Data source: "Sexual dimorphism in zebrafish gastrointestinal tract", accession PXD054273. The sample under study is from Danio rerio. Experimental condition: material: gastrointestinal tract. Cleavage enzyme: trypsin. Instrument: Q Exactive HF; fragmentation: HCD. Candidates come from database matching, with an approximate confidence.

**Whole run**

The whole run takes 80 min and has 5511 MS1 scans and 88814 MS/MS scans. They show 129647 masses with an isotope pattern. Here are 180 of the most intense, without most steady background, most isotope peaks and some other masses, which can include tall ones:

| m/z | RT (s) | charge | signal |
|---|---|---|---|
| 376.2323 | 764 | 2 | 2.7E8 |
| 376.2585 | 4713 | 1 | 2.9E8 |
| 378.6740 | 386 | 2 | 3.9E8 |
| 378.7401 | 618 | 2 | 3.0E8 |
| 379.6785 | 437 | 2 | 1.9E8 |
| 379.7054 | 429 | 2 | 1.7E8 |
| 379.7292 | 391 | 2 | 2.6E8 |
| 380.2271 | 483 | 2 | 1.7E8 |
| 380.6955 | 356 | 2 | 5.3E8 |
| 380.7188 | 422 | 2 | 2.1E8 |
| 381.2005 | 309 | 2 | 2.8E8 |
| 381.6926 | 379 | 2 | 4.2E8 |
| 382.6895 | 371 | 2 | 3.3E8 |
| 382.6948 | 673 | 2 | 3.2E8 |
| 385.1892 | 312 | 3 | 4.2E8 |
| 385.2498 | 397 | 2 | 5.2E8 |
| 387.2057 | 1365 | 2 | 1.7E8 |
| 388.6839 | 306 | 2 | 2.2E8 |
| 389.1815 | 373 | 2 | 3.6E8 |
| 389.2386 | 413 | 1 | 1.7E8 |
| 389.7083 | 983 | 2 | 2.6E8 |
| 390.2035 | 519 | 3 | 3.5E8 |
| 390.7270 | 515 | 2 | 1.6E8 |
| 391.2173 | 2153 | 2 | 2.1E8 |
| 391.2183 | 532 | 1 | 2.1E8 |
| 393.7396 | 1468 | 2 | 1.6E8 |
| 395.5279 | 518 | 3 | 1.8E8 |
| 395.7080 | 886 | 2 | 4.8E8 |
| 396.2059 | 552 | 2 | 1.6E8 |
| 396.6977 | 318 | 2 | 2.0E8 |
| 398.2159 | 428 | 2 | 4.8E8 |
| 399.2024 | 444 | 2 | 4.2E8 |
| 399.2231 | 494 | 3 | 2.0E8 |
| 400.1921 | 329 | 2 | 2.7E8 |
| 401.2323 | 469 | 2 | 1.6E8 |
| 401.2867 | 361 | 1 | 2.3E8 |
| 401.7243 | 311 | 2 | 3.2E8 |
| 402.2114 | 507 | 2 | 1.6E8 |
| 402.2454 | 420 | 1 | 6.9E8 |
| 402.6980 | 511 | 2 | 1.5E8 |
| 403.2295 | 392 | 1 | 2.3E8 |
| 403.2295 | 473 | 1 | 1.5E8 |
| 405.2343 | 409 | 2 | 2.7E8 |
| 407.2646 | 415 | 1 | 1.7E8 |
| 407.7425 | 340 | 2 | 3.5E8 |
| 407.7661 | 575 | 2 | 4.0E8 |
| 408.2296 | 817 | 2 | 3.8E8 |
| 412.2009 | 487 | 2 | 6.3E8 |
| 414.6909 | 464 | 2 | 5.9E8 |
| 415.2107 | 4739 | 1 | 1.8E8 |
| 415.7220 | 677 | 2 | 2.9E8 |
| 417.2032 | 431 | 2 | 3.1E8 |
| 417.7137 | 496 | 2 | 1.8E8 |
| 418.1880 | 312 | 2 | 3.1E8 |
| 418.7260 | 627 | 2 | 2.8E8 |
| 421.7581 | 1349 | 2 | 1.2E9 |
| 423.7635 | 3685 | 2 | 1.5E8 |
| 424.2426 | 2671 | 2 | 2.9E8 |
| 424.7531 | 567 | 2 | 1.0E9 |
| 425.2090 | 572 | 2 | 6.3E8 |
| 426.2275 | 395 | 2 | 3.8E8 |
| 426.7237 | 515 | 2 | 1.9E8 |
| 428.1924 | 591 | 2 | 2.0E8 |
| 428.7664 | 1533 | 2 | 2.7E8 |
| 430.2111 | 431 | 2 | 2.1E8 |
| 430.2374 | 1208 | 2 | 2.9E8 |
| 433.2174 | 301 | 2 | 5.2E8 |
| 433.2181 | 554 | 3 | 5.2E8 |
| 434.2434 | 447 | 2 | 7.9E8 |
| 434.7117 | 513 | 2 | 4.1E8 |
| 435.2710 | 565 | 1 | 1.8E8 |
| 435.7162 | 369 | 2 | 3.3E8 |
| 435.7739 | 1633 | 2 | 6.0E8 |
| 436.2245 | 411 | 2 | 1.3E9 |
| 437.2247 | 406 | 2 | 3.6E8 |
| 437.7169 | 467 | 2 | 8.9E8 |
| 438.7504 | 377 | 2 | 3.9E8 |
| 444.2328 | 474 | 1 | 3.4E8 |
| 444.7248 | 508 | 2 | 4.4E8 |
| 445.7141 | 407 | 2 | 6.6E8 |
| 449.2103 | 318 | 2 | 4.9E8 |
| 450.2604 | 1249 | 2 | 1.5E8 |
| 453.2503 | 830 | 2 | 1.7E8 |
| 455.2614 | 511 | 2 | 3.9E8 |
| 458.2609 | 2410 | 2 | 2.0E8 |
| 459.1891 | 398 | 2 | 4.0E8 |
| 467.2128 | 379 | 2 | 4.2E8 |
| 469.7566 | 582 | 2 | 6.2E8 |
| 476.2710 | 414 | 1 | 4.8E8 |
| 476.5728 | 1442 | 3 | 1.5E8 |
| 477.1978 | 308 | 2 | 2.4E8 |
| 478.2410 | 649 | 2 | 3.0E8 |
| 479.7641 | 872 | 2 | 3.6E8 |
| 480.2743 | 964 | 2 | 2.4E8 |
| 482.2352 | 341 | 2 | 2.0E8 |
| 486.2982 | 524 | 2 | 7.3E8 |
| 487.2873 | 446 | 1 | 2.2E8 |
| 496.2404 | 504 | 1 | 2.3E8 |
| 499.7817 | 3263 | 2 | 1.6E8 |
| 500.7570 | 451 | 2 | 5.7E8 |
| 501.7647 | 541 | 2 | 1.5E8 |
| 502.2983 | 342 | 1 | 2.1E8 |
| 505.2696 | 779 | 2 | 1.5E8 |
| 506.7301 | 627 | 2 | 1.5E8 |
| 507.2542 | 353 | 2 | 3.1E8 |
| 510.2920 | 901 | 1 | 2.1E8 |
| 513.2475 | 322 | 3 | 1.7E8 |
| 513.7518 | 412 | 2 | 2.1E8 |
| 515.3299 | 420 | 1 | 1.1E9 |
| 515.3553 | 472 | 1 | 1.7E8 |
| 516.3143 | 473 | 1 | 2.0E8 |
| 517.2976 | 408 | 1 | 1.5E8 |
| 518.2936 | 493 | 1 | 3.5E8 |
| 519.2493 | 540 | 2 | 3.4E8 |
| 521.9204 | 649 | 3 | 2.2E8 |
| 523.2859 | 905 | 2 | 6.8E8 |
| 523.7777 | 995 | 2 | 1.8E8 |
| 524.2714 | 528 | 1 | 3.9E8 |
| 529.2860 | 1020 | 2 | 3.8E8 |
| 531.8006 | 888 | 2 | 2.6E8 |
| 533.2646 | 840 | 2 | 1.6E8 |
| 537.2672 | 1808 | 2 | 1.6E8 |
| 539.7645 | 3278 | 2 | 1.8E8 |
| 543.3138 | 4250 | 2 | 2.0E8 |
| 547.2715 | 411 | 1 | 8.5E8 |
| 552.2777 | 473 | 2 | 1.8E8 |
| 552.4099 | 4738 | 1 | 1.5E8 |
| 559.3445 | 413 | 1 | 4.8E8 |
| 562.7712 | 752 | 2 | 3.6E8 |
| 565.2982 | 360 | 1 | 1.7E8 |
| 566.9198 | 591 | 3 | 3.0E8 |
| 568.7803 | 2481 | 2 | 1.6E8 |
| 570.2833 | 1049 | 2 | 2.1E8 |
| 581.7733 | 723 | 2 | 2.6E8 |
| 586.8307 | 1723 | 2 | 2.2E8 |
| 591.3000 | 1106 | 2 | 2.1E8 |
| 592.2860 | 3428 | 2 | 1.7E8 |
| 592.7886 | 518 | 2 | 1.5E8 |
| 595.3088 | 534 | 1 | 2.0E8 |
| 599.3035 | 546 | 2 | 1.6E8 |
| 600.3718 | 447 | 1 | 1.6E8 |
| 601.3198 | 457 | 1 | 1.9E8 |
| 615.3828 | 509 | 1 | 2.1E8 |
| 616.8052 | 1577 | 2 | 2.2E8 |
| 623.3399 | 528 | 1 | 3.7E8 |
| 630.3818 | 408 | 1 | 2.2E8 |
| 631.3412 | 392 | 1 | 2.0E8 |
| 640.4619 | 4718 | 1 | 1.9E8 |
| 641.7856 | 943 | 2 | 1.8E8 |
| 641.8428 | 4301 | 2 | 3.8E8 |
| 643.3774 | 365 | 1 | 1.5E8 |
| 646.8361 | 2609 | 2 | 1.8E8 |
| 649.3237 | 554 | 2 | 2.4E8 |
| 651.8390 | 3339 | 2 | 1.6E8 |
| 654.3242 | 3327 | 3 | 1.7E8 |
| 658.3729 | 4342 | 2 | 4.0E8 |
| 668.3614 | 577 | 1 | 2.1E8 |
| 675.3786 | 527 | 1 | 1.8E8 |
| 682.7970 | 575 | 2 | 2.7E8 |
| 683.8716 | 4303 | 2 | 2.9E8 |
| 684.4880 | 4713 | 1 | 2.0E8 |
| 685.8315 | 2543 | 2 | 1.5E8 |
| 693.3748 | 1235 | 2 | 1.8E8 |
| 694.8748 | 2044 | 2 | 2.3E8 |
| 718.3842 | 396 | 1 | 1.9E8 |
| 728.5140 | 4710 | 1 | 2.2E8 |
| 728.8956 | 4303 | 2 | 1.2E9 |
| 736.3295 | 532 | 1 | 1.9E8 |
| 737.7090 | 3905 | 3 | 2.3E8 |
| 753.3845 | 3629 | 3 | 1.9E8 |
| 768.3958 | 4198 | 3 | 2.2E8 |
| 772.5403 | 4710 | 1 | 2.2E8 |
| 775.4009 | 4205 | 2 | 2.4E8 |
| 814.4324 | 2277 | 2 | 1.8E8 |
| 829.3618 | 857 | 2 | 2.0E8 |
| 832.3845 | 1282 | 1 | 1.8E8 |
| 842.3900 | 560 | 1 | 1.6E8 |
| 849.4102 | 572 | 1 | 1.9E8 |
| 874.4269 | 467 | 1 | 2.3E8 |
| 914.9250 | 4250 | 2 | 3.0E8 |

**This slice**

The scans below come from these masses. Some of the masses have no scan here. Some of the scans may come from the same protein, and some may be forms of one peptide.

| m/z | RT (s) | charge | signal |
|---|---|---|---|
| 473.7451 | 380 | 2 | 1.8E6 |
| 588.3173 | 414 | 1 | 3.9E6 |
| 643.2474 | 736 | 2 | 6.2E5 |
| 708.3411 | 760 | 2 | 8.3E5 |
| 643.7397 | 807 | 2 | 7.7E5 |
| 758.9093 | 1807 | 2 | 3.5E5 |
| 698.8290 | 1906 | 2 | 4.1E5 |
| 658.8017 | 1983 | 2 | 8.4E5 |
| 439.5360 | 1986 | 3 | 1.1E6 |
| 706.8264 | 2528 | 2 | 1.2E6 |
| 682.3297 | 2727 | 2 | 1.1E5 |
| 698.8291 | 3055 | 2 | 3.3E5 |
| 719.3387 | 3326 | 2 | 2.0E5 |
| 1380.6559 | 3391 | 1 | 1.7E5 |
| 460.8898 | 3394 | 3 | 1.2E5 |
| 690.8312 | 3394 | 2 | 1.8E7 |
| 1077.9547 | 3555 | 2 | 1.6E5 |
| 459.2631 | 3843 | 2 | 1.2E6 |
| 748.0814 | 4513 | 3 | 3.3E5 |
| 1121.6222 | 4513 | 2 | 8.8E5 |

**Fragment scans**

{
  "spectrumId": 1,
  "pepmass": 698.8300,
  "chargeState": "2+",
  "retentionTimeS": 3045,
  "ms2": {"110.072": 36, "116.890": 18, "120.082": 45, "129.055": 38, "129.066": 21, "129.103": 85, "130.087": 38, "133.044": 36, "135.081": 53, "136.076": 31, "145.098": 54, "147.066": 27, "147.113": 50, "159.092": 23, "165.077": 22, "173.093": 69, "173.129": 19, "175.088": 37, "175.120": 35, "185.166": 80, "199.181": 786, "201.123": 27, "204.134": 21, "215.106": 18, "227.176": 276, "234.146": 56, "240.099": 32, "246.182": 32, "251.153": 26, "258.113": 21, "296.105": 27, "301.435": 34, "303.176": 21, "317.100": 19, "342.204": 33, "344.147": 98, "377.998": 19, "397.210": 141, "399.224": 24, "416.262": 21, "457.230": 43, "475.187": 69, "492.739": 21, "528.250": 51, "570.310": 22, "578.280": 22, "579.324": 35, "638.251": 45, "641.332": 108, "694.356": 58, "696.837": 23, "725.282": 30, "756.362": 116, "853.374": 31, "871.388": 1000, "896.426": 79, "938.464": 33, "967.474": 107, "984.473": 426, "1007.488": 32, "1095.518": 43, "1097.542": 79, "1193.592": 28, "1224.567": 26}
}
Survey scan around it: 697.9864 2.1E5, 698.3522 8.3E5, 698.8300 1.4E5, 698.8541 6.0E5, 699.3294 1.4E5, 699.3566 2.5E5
ID: TAEQAW[Oxidation]DYLQR
Probability correct: 40%
Other possibilities: n/a
From: Tetraspanin (cd82a, F1Q6P4), if the peptide is right
Fragment ions: 136.076 immonium Y, 145.098 a2, 159.092 immonium W, 173.093 b2, 175.120 y1, 303.176 y2, 416.262 y3, 579.324 y4, 694.356 y5, 896.426 y6, 967.474 y7, 1095.518 y8, 1224.567 y9

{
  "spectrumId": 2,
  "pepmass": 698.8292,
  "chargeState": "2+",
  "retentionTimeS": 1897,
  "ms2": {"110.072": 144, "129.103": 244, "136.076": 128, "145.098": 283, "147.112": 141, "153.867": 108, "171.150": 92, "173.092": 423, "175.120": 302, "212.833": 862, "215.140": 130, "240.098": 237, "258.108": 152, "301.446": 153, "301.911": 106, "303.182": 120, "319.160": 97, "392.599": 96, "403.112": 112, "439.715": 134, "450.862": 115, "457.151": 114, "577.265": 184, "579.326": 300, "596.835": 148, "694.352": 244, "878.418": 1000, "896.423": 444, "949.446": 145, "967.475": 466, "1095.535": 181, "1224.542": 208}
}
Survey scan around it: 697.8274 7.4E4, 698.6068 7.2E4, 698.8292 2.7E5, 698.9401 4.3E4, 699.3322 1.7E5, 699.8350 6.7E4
ID: TAEQAW[Oxidation]DYLQR
Probability correct: 90%
Other possibilities: n/a
From: Tetraspanin (cd82a, F1Q6P4)
Fragment ions: 136.076 immonium Y, 145.098 a2, 173.092 b2, 175.120 y1, 240.098 int(EQ-H2O), 258.108 int(EQ), 303.182 y2, 439.715 y6-H2O++, 579.326 y4, 694.352 y5, 878.418 y6-H2O, 896.423 y6, 949.446 y7-H2O, 967.475 y7, 1095.535 y8, 1224.542 y9

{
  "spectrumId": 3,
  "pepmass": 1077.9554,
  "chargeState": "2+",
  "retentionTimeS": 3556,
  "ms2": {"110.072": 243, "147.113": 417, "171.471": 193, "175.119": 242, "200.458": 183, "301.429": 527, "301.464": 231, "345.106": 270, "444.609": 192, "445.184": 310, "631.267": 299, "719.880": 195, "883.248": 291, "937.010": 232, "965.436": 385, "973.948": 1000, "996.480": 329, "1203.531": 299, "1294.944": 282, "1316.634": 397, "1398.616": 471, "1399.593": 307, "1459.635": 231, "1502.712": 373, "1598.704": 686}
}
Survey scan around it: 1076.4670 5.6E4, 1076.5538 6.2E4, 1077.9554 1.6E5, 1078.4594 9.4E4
ID: unidentified

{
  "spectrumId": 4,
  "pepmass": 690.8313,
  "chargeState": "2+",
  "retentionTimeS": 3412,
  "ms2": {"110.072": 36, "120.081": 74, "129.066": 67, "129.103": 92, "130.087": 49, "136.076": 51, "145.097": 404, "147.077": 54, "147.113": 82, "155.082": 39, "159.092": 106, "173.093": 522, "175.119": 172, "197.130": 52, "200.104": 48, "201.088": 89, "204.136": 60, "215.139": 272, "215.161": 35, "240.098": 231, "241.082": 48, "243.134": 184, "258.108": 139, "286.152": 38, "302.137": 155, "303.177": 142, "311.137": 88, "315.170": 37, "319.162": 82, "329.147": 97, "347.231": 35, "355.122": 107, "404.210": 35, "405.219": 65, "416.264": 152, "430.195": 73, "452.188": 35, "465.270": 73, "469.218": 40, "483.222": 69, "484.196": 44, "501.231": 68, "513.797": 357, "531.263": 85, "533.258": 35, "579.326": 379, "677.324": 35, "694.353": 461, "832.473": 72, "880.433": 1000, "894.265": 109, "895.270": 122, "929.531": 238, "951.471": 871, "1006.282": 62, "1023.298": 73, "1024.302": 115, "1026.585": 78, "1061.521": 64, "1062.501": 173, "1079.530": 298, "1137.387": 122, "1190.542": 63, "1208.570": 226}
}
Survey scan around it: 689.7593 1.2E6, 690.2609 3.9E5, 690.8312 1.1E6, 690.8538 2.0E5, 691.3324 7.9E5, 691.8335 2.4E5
Against scan 2, this peptide measures about 16.00 Da lighter. Recurring here: that scan's b2, y1, y2, y4 and y5. Moved by the same mass: scan 2's y6 to 880.433, y7 to 951.471, y8 to 1079.530, y9 to 1208.570.
ID: TAEQAWDYLQR
Probability correct: 99%
Other possibilities: n/a
From: Tetraspanin (cd82a, F1Q6P4)
Fragment ions: 136.076 immonium Y, 145.097 a2, 155.082 b2-H2O, 159.092 immonium W, 173.093 b2, 175.119 y1, 200.104 int(QA), 201.088 int(AE), 240.098 int(EQ-H2O), 258.108 int(EQ), 286.152 y2-NH3, 302.137 b3, 303.177 y2, 311.137 int(AEQ-H2O), 329.147 int(AEQ), 416.264 y3, 430.195 b4, 483.222 b5-H2O, 501.231 b5, 531.263 y8-H2O++, 579.326 y4, 677.324 y5-NH3, 694.353 y5, 880.433 y6, 951.471 y7, 1061.521 y8-H2O, 1062.501 y8-NH3, 1079.530 y8, 1208.570 y9

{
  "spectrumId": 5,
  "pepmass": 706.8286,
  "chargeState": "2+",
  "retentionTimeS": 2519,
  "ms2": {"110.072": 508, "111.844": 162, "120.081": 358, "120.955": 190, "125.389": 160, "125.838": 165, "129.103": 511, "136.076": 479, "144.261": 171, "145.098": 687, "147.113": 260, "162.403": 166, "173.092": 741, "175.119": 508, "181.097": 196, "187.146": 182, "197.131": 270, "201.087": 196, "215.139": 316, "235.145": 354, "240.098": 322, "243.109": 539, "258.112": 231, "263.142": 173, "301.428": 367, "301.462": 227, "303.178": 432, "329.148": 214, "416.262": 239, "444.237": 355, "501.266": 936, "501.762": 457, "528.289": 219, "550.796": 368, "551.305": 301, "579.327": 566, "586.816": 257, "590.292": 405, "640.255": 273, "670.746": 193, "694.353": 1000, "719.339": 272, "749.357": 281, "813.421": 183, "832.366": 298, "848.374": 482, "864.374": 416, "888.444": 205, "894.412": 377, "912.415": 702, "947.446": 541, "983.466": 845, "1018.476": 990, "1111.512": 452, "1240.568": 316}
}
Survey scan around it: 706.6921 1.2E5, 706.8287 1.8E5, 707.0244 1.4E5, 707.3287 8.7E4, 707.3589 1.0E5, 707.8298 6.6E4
Against scan 4, this peptide measures about 31.99 Da heavier. Recurring here: scan 4's b2, y1, y2, y3, y4 and y5. Shifted by that mass: that scan's y6 to 912.415, y7 to 983.466, y8 to 1111.512, y9 to 1240.568.
ID: TAEQAW[Dioxidation]DYLQR
Probability correct: 90%
Other possibilities: n/a
From: Tetraspanin (cd82a, F1Q6P4)
Fragment ions: 136.076 immonium Y, 145.098 a2, 173.092 b2, 175.119 y1, 303.178 y2, 329.148 int(AEQ), 416.262 y3, 579.327 y4, 694.353 y5, 894.412 y6-H2O, 912.415 y6, 983.466 y7, 1111.512 y8, 1240.568 y9

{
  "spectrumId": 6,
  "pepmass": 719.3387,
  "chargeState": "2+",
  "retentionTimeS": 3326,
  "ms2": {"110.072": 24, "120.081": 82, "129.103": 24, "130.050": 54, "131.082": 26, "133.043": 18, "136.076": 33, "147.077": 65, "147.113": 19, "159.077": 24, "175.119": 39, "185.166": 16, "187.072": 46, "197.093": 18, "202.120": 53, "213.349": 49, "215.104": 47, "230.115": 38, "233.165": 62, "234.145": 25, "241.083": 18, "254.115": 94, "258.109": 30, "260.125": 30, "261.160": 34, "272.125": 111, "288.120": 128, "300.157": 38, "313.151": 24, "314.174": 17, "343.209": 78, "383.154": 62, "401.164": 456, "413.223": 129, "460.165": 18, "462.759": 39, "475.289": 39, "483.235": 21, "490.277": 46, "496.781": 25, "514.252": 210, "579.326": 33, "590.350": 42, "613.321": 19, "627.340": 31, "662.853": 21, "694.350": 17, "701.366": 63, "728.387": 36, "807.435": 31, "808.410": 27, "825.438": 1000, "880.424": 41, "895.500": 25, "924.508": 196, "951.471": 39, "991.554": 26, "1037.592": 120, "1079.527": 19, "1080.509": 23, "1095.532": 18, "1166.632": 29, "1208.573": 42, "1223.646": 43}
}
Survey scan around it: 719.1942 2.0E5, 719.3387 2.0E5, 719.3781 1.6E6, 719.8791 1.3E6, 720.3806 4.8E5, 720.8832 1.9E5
ID: [Carbamidomethyl]-TAEQAWDYLQR
Probability correct: 40%
Other possibilities: n/a
From: Tetraspanin (cd82a, F1Q6P4), if the peptide is right
Fragment ions: 131.082 a1, 136.076 immonium Y, 159.077 b1, 175.119 y1, 202.120 a2, 230.115 b2, 579.326 y4, 694.350 y5, 951.471 y7, 1079.527 y8, 1208.573 y9

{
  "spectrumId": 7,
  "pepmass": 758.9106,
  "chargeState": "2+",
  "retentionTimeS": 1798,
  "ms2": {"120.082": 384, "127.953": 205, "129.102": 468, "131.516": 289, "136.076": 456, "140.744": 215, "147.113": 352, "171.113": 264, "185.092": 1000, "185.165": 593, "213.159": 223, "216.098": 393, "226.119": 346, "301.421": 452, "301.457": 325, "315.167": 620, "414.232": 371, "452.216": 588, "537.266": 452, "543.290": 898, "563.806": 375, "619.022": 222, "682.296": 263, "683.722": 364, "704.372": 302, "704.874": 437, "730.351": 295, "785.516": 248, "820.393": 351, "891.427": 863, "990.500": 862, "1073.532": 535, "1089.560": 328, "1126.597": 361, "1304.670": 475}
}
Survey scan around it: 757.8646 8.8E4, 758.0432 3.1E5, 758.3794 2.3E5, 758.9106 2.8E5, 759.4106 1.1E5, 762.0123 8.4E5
ID: IVSQVVANYPGQNK
Probability correct: 99%
Other possibilities: n/a
From: Tetraspanin (cd82a, F1Q6P4)
Fragment ions: 129.102 y1-H2O, 136.076 immonium Y, 147.113 y1, 185.165 a2, 213.159 b2, 315.167 int(VSQ), 414.232 int(VSQV), 543.290 y5, 820.393 y7, 891.427 y8, 990.500 y9, 1089.560 y10, 1304.670 y12

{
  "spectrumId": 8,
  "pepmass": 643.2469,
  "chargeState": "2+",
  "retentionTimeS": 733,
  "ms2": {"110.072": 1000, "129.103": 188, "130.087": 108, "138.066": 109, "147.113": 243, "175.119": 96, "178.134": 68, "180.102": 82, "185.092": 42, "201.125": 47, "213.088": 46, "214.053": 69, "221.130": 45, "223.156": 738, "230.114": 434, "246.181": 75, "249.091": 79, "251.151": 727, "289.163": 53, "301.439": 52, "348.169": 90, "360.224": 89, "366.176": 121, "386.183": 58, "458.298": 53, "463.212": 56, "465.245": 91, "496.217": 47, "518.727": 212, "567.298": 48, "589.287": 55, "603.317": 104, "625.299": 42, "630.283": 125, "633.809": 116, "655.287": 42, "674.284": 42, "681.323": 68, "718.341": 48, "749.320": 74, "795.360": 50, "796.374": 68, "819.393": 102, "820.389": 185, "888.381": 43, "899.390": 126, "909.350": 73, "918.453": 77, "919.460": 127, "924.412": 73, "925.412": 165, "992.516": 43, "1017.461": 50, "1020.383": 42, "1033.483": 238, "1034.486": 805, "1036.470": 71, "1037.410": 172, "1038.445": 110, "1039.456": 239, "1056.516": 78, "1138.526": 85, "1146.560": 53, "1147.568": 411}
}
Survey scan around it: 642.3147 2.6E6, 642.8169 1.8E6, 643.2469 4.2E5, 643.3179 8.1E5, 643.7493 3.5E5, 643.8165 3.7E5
ID: TM[Oxidation]QC[Carbamidomethyl]C[Carbamidomethyl]GWNGR
Probability correct: 90%
Other possibilities: n/a
From: Tetraspanin (cd82a, F1Q6P4)
Fragment ions: 175.119 y1, 185.092 b2-CH4SO, 249.091 b2, 589.287 y5, 749.320 y6, 909.350 y7, 1020.383 y8-NH3, 1037.410 y8

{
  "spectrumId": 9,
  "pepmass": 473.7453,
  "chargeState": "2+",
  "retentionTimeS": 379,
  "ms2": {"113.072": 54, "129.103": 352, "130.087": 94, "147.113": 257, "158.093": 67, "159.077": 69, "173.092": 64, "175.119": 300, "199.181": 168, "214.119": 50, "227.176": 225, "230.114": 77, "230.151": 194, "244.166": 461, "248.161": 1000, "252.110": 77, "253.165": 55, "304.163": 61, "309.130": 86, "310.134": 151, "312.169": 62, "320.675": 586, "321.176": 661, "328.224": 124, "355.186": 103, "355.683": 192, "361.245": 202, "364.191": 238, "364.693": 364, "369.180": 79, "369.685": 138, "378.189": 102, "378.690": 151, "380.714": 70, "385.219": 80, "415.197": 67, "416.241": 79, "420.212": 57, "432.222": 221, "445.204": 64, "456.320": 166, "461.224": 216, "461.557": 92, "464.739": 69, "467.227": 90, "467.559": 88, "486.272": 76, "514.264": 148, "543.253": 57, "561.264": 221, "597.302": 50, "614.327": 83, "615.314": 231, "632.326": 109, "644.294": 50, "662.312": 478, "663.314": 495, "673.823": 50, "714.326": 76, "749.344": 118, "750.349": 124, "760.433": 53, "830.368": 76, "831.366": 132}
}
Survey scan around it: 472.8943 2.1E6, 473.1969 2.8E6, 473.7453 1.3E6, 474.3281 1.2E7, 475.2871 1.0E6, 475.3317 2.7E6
ID: DAKEENIK
Probability correct: 90%
Other possibilities: n/a
From: Tropomyosin alpha-3 chain isoform X5 (tpm3, A0AC58HXM2)
Fragment ions: 129.103 y1-H2O, 130.087 y1-NH3, 147.113 y1, 159.077 a2, 380.714 y6++, 464.739 parent-H2O++, 632.326 y5, 760.433 y6

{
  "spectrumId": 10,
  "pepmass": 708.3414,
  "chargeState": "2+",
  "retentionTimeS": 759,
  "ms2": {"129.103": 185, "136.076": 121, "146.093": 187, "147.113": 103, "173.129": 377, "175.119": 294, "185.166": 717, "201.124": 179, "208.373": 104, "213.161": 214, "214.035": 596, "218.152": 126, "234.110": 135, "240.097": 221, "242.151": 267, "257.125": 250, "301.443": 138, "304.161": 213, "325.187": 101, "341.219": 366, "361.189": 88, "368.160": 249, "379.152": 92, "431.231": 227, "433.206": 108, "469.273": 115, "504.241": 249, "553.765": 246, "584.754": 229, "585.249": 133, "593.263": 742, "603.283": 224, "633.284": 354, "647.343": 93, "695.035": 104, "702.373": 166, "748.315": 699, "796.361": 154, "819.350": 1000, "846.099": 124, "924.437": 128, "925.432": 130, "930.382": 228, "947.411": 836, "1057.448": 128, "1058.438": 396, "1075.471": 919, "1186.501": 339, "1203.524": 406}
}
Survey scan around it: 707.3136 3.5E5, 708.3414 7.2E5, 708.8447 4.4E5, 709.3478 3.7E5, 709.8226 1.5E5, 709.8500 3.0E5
ID: VLQQQADEAEER
Probability correct: 99%
Other possibilities: n/a
From: Tropomyosin alpha-3 chain isoform X5 (tpm3, A0AC58HXM2)
Fragment ions: 175.119 y1, 185.166 a2, 213.161 b2, 242.151 int(LQ), 257.125 int(QQ), 304.161 y2, 341.219 b3, 433.206 y3, 469.273 b4, 504.241 y4, 593.263 y10-H2O++, 633.284 y5, 748.315 y6, 819.350 y7, 930.382 y8-NH3, 947.411 y8, 1057.448 y9-H2O, 1058.438 y9-NH3, 1075.471 y9, 1186.501 y10-NH3, 1203.524 y10

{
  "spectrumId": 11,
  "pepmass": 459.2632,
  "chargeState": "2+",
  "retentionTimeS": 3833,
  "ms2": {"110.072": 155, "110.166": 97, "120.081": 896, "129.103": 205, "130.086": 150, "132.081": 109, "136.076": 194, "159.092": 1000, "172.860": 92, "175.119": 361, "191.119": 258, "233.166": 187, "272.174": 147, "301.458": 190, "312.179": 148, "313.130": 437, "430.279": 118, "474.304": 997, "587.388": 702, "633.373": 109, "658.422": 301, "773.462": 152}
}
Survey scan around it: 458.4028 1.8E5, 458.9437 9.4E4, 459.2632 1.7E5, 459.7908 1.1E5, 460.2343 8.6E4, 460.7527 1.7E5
ID: no reliable match

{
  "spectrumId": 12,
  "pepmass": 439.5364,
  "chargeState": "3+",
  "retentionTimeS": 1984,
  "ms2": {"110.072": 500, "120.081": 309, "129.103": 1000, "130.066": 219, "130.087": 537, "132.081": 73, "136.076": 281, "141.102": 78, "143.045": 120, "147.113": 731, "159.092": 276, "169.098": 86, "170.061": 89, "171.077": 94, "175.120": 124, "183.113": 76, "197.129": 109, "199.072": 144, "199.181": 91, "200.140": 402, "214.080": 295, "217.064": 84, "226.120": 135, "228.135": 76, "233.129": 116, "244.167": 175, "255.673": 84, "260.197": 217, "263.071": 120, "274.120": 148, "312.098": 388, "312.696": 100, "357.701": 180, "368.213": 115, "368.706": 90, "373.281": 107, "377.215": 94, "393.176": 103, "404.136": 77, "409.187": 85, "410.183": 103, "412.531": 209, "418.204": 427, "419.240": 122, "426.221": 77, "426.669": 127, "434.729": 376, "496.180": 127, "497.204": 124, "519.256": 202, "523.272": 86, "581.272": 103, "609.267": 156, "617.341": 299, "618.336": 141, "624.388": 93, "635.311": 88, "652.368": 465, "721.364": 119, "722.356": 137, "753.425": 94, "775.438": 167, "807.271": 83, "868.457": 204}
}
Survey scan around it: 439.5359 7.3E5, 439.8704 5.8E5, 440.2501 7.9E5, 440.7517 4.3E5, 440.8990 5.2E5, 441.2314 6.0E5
ID: M[Oxidation]DWDENHIIK
Probability correct: 99%
Other possibilities: n/a
From: Tetraspanin (cd82a, F1Q6P4)
Fragment ions: 110.072 immonium H, 129.103 y1-H2O, 130.087 y1-NH3, 147.113 y1, 159.092 immonium W, 199.072 b2-CH4SO, 255.673 y4++, 260.197 y2, 263.071 b2, 312.696 y5++, 368.213 y6-H2O++, 368.706 y6-NH3++, 373.281 y3, 377.215 y6++, 418.204 parent-CH4SO+++, 426.221 y7-NH3++, 434.729 y7++, 496.180 int(DENH), 519.256 y8-NH3++, 624.388 y5, 753.425 y6, 807.271 b6, 868.457 y7

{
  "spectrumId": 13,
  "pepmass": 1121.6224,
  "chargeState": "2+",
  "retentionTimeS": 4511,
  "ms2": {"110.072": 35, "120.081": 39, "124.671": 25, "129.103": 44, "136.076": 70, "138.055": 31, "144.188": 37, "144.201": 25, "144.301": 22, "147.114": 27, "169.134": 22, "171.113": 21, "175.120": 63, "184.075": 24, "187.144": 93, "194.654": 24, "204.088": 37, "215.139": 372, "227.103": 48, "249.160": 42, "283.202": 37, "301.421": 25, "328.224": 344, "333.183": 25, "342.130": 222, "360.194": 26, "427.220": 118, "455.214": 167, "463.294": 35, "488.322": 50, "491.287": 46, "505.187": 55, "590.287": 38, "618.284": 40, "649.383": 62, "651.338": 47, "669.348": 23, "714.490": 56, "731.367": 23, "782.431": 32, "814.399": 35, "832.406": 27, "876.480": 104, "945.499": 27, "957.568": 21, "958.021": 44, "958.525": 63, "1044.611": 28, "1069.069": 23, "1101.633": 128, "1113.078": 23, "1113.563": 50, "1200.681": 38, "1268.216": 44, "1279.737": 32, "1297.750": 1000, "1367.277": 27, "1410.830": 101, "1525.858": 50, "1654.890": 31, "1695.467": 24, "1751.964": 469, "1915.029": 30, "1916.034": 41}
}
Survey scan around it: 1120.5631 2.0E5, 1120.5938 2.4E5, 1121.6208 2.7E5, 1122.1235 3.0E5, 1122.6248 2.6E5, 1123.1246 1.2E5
ID: TLLYPEDIPVGSQDLLSLLR
Probability correct: 99%
Other possibilities: n/a
From: Periostin (postnb, A0A0R4IS83)
Fragment ions: 136.076 immonium Y, 175.120 y1, 187.144 a2, 215.139 b2, 227.103 int(PE), 328.224 b3, 342.130 int(PED), 455.214 int(PEDI), 463.294 a4, 488.322 y4, 491.287 b4, 649.383 y12++, 651.338 int(PEDIPV), 714.490 y6, 814.399 b7-H2O, 832.406 b7, 876.480 y16++, 945.499 b8, 957.568 y8, 958.021 y17++, 958.525 y17++ iso1, 1044.611 y9, 1101.633 y10, 1200.681 y11, 1279.737 y12-H2O, 1297.750 y12, 1410.830 y13, 1525.858 y14, 1654.890 y15, 1751.964 y16, 1915.029 y17, 1916.034 y17 iso1

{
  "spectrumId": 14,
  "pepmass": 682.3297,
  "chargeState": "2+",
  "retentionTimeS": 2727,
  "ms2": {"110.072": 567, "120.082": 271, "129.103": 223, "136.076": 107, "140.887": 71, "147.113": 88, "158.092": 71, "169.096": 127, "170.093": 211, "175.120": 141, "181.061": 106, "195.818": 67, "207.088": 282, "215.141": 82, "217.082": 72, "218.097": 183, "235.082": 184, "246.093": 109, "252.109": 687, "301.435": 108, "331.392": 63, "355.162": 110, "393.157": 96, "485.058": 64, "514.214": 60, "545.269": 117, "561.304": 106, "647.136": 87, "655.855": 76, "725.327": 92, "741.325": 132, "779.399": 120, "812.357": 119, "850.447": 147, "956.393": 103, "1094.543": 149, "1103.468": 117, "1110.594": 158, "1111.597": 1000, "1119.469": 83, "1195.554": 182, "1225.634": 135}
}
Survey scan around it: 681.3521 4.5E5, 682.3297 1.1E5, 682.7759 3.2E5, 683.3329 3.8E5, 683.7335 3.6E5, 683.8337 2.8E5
ID: APTDEAFAGLSER
Probability correct: 80%
Other possibilities: n/a
From: Periostin (postnb, A0A0R4IS83), if the peptide is right
Fragment ions: 120.082 immonium F, 158.092 y1-NH3, 169.096 b2, 175.120 y1, 514.214 b5, 561.304 y5, 779.399 y7, 850.447 y8, 1195.554 y11

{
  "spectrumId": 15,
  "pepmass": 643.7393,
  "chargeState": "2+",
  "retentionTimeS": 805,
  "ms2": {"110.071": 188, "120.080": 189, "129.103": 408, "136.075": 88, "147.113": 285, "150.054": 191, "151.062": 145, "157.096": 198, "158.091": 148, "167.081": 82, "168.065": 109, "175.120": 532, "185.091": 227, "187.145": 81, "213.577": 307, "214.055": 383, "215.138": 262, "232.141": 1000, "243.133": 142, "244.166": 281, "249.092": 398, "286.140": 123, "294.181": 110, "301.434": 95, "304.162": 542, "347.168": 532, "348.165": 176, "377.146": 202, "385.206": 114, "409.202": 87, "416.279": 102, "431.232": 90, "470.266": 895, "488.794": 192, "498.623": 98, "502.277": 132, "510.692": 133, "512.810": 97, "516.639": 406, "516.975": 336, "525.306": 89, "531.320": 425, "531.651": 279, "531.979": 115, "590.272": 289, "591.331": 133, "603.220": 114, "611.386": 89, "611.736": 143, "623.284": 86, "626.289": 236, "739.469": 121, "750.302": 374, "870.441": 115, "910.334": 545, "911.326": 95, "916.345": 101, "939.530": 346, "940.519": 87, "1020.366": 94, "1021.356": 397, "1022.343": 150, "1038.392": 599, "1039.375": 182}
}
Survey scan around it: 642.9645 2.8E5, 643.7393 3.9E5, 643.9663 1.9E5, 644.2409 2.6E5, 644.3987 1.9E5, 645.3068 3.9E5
Compared with scan 8, this peptide measures about 0.98 Da heavier. The peaks in common include that scan's b2 and y1. Shifted by that mass: that scan's y5 to 590.272, y6 to 750.302, y7 to 910.334, y8 to 1038.392.
ID: TM[Oxidation]QC[Carbamidomethyl]C[Carbamidomethyl]GWN[Deamidated]GR
Probability correct: 99%
Other possibilities: n/a
From: Tetraspanin (cd82a, F1Q6P4)
Fragment ions: 158.091 y1-NH3, 175.120 y1, 185.091 b2-CH4SO, 232.141 y2, 249.092 b2, 347.168 y3, 590.272 y5, 750.302 y6, 910.334 y7, 1038.392 y8

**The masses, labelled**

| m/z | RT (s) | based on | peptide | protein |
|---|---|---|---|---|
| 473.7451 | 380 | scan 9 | DAKEENIK | tpm3 |
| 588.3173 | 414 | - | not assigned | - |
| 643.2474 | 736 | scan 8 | TM[Oxidation]QC[Carbamidomethyl]C[Carbamidomethyl]GWNGR | cd82a |
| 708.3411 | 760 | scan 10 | VLQQQADEAEER | tpm3 |
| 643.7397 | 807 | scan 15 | TM[Oxidation]QC[Carbamidomethyl]C[Carbamidomethyl]GWN[Deamidated]GR | cd82a |
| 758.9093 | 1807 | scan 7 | IVSQVVANYPGQNK | cd82a |
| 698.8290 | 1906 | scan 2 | TAEQAW[Oxidation]DYLQR | cd82a |
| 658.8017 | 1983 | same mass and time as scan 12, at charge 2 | M[Oxidation]DWDENHIIK | cd82a |
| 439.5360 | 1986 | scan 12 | M[Oxidation]DWDENHIIK | cd82a |
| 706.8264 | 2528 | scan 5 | TAEQAW[Dioxidation]DYLQR | cd82a |
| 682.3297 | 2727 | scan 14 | APTDEAFAGLSER (uncertain) | postnb, if the peptide is right |
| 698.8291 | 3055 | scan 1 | TAEQAW[Oxidation]DYLQR (only a guess) | cd82a, if the peptide is right |
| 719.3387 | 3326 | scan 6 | [Carbamidomethyl]-TAEQAWDYLQR (only a guess) | cd82a, if the peptide is right |
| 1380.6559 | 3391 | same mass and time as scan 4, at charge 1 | TAEQAWDYLQR | cd82a |
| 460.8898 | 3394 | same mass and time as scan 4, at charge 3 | TAEQAWDYLQR | cd82a |
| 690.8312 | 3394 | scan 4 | TAEQAWDYLQR | cd82a |
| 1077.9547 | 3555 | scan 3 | not assigned | - |
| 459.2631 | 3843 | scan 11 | not assigned | - |
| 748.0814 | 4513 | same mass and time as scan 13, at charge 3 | TLLYPEDIPVGSQDLLSLLR | postnb |
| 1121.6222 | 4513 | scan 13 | TLLYPEDIPVGSQDLLSLLR | postnb |

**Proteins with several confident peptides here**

- Scans 2, 4, 5, 7, 8, 12 and 15: 4 peptides of Tetraspanin (cd82a, F1Q6P4). These scans cover residues 120-164 of its 256 residues. Scans 1 and 6 may belong here too.
- Scans 9 and 10: 2 peptides of Tropomyosin alpha-3 chain isoform X5 (tpm3, A0AC58HXM2). These scans cover residues 16-27 and 226-233 of its 248 residues.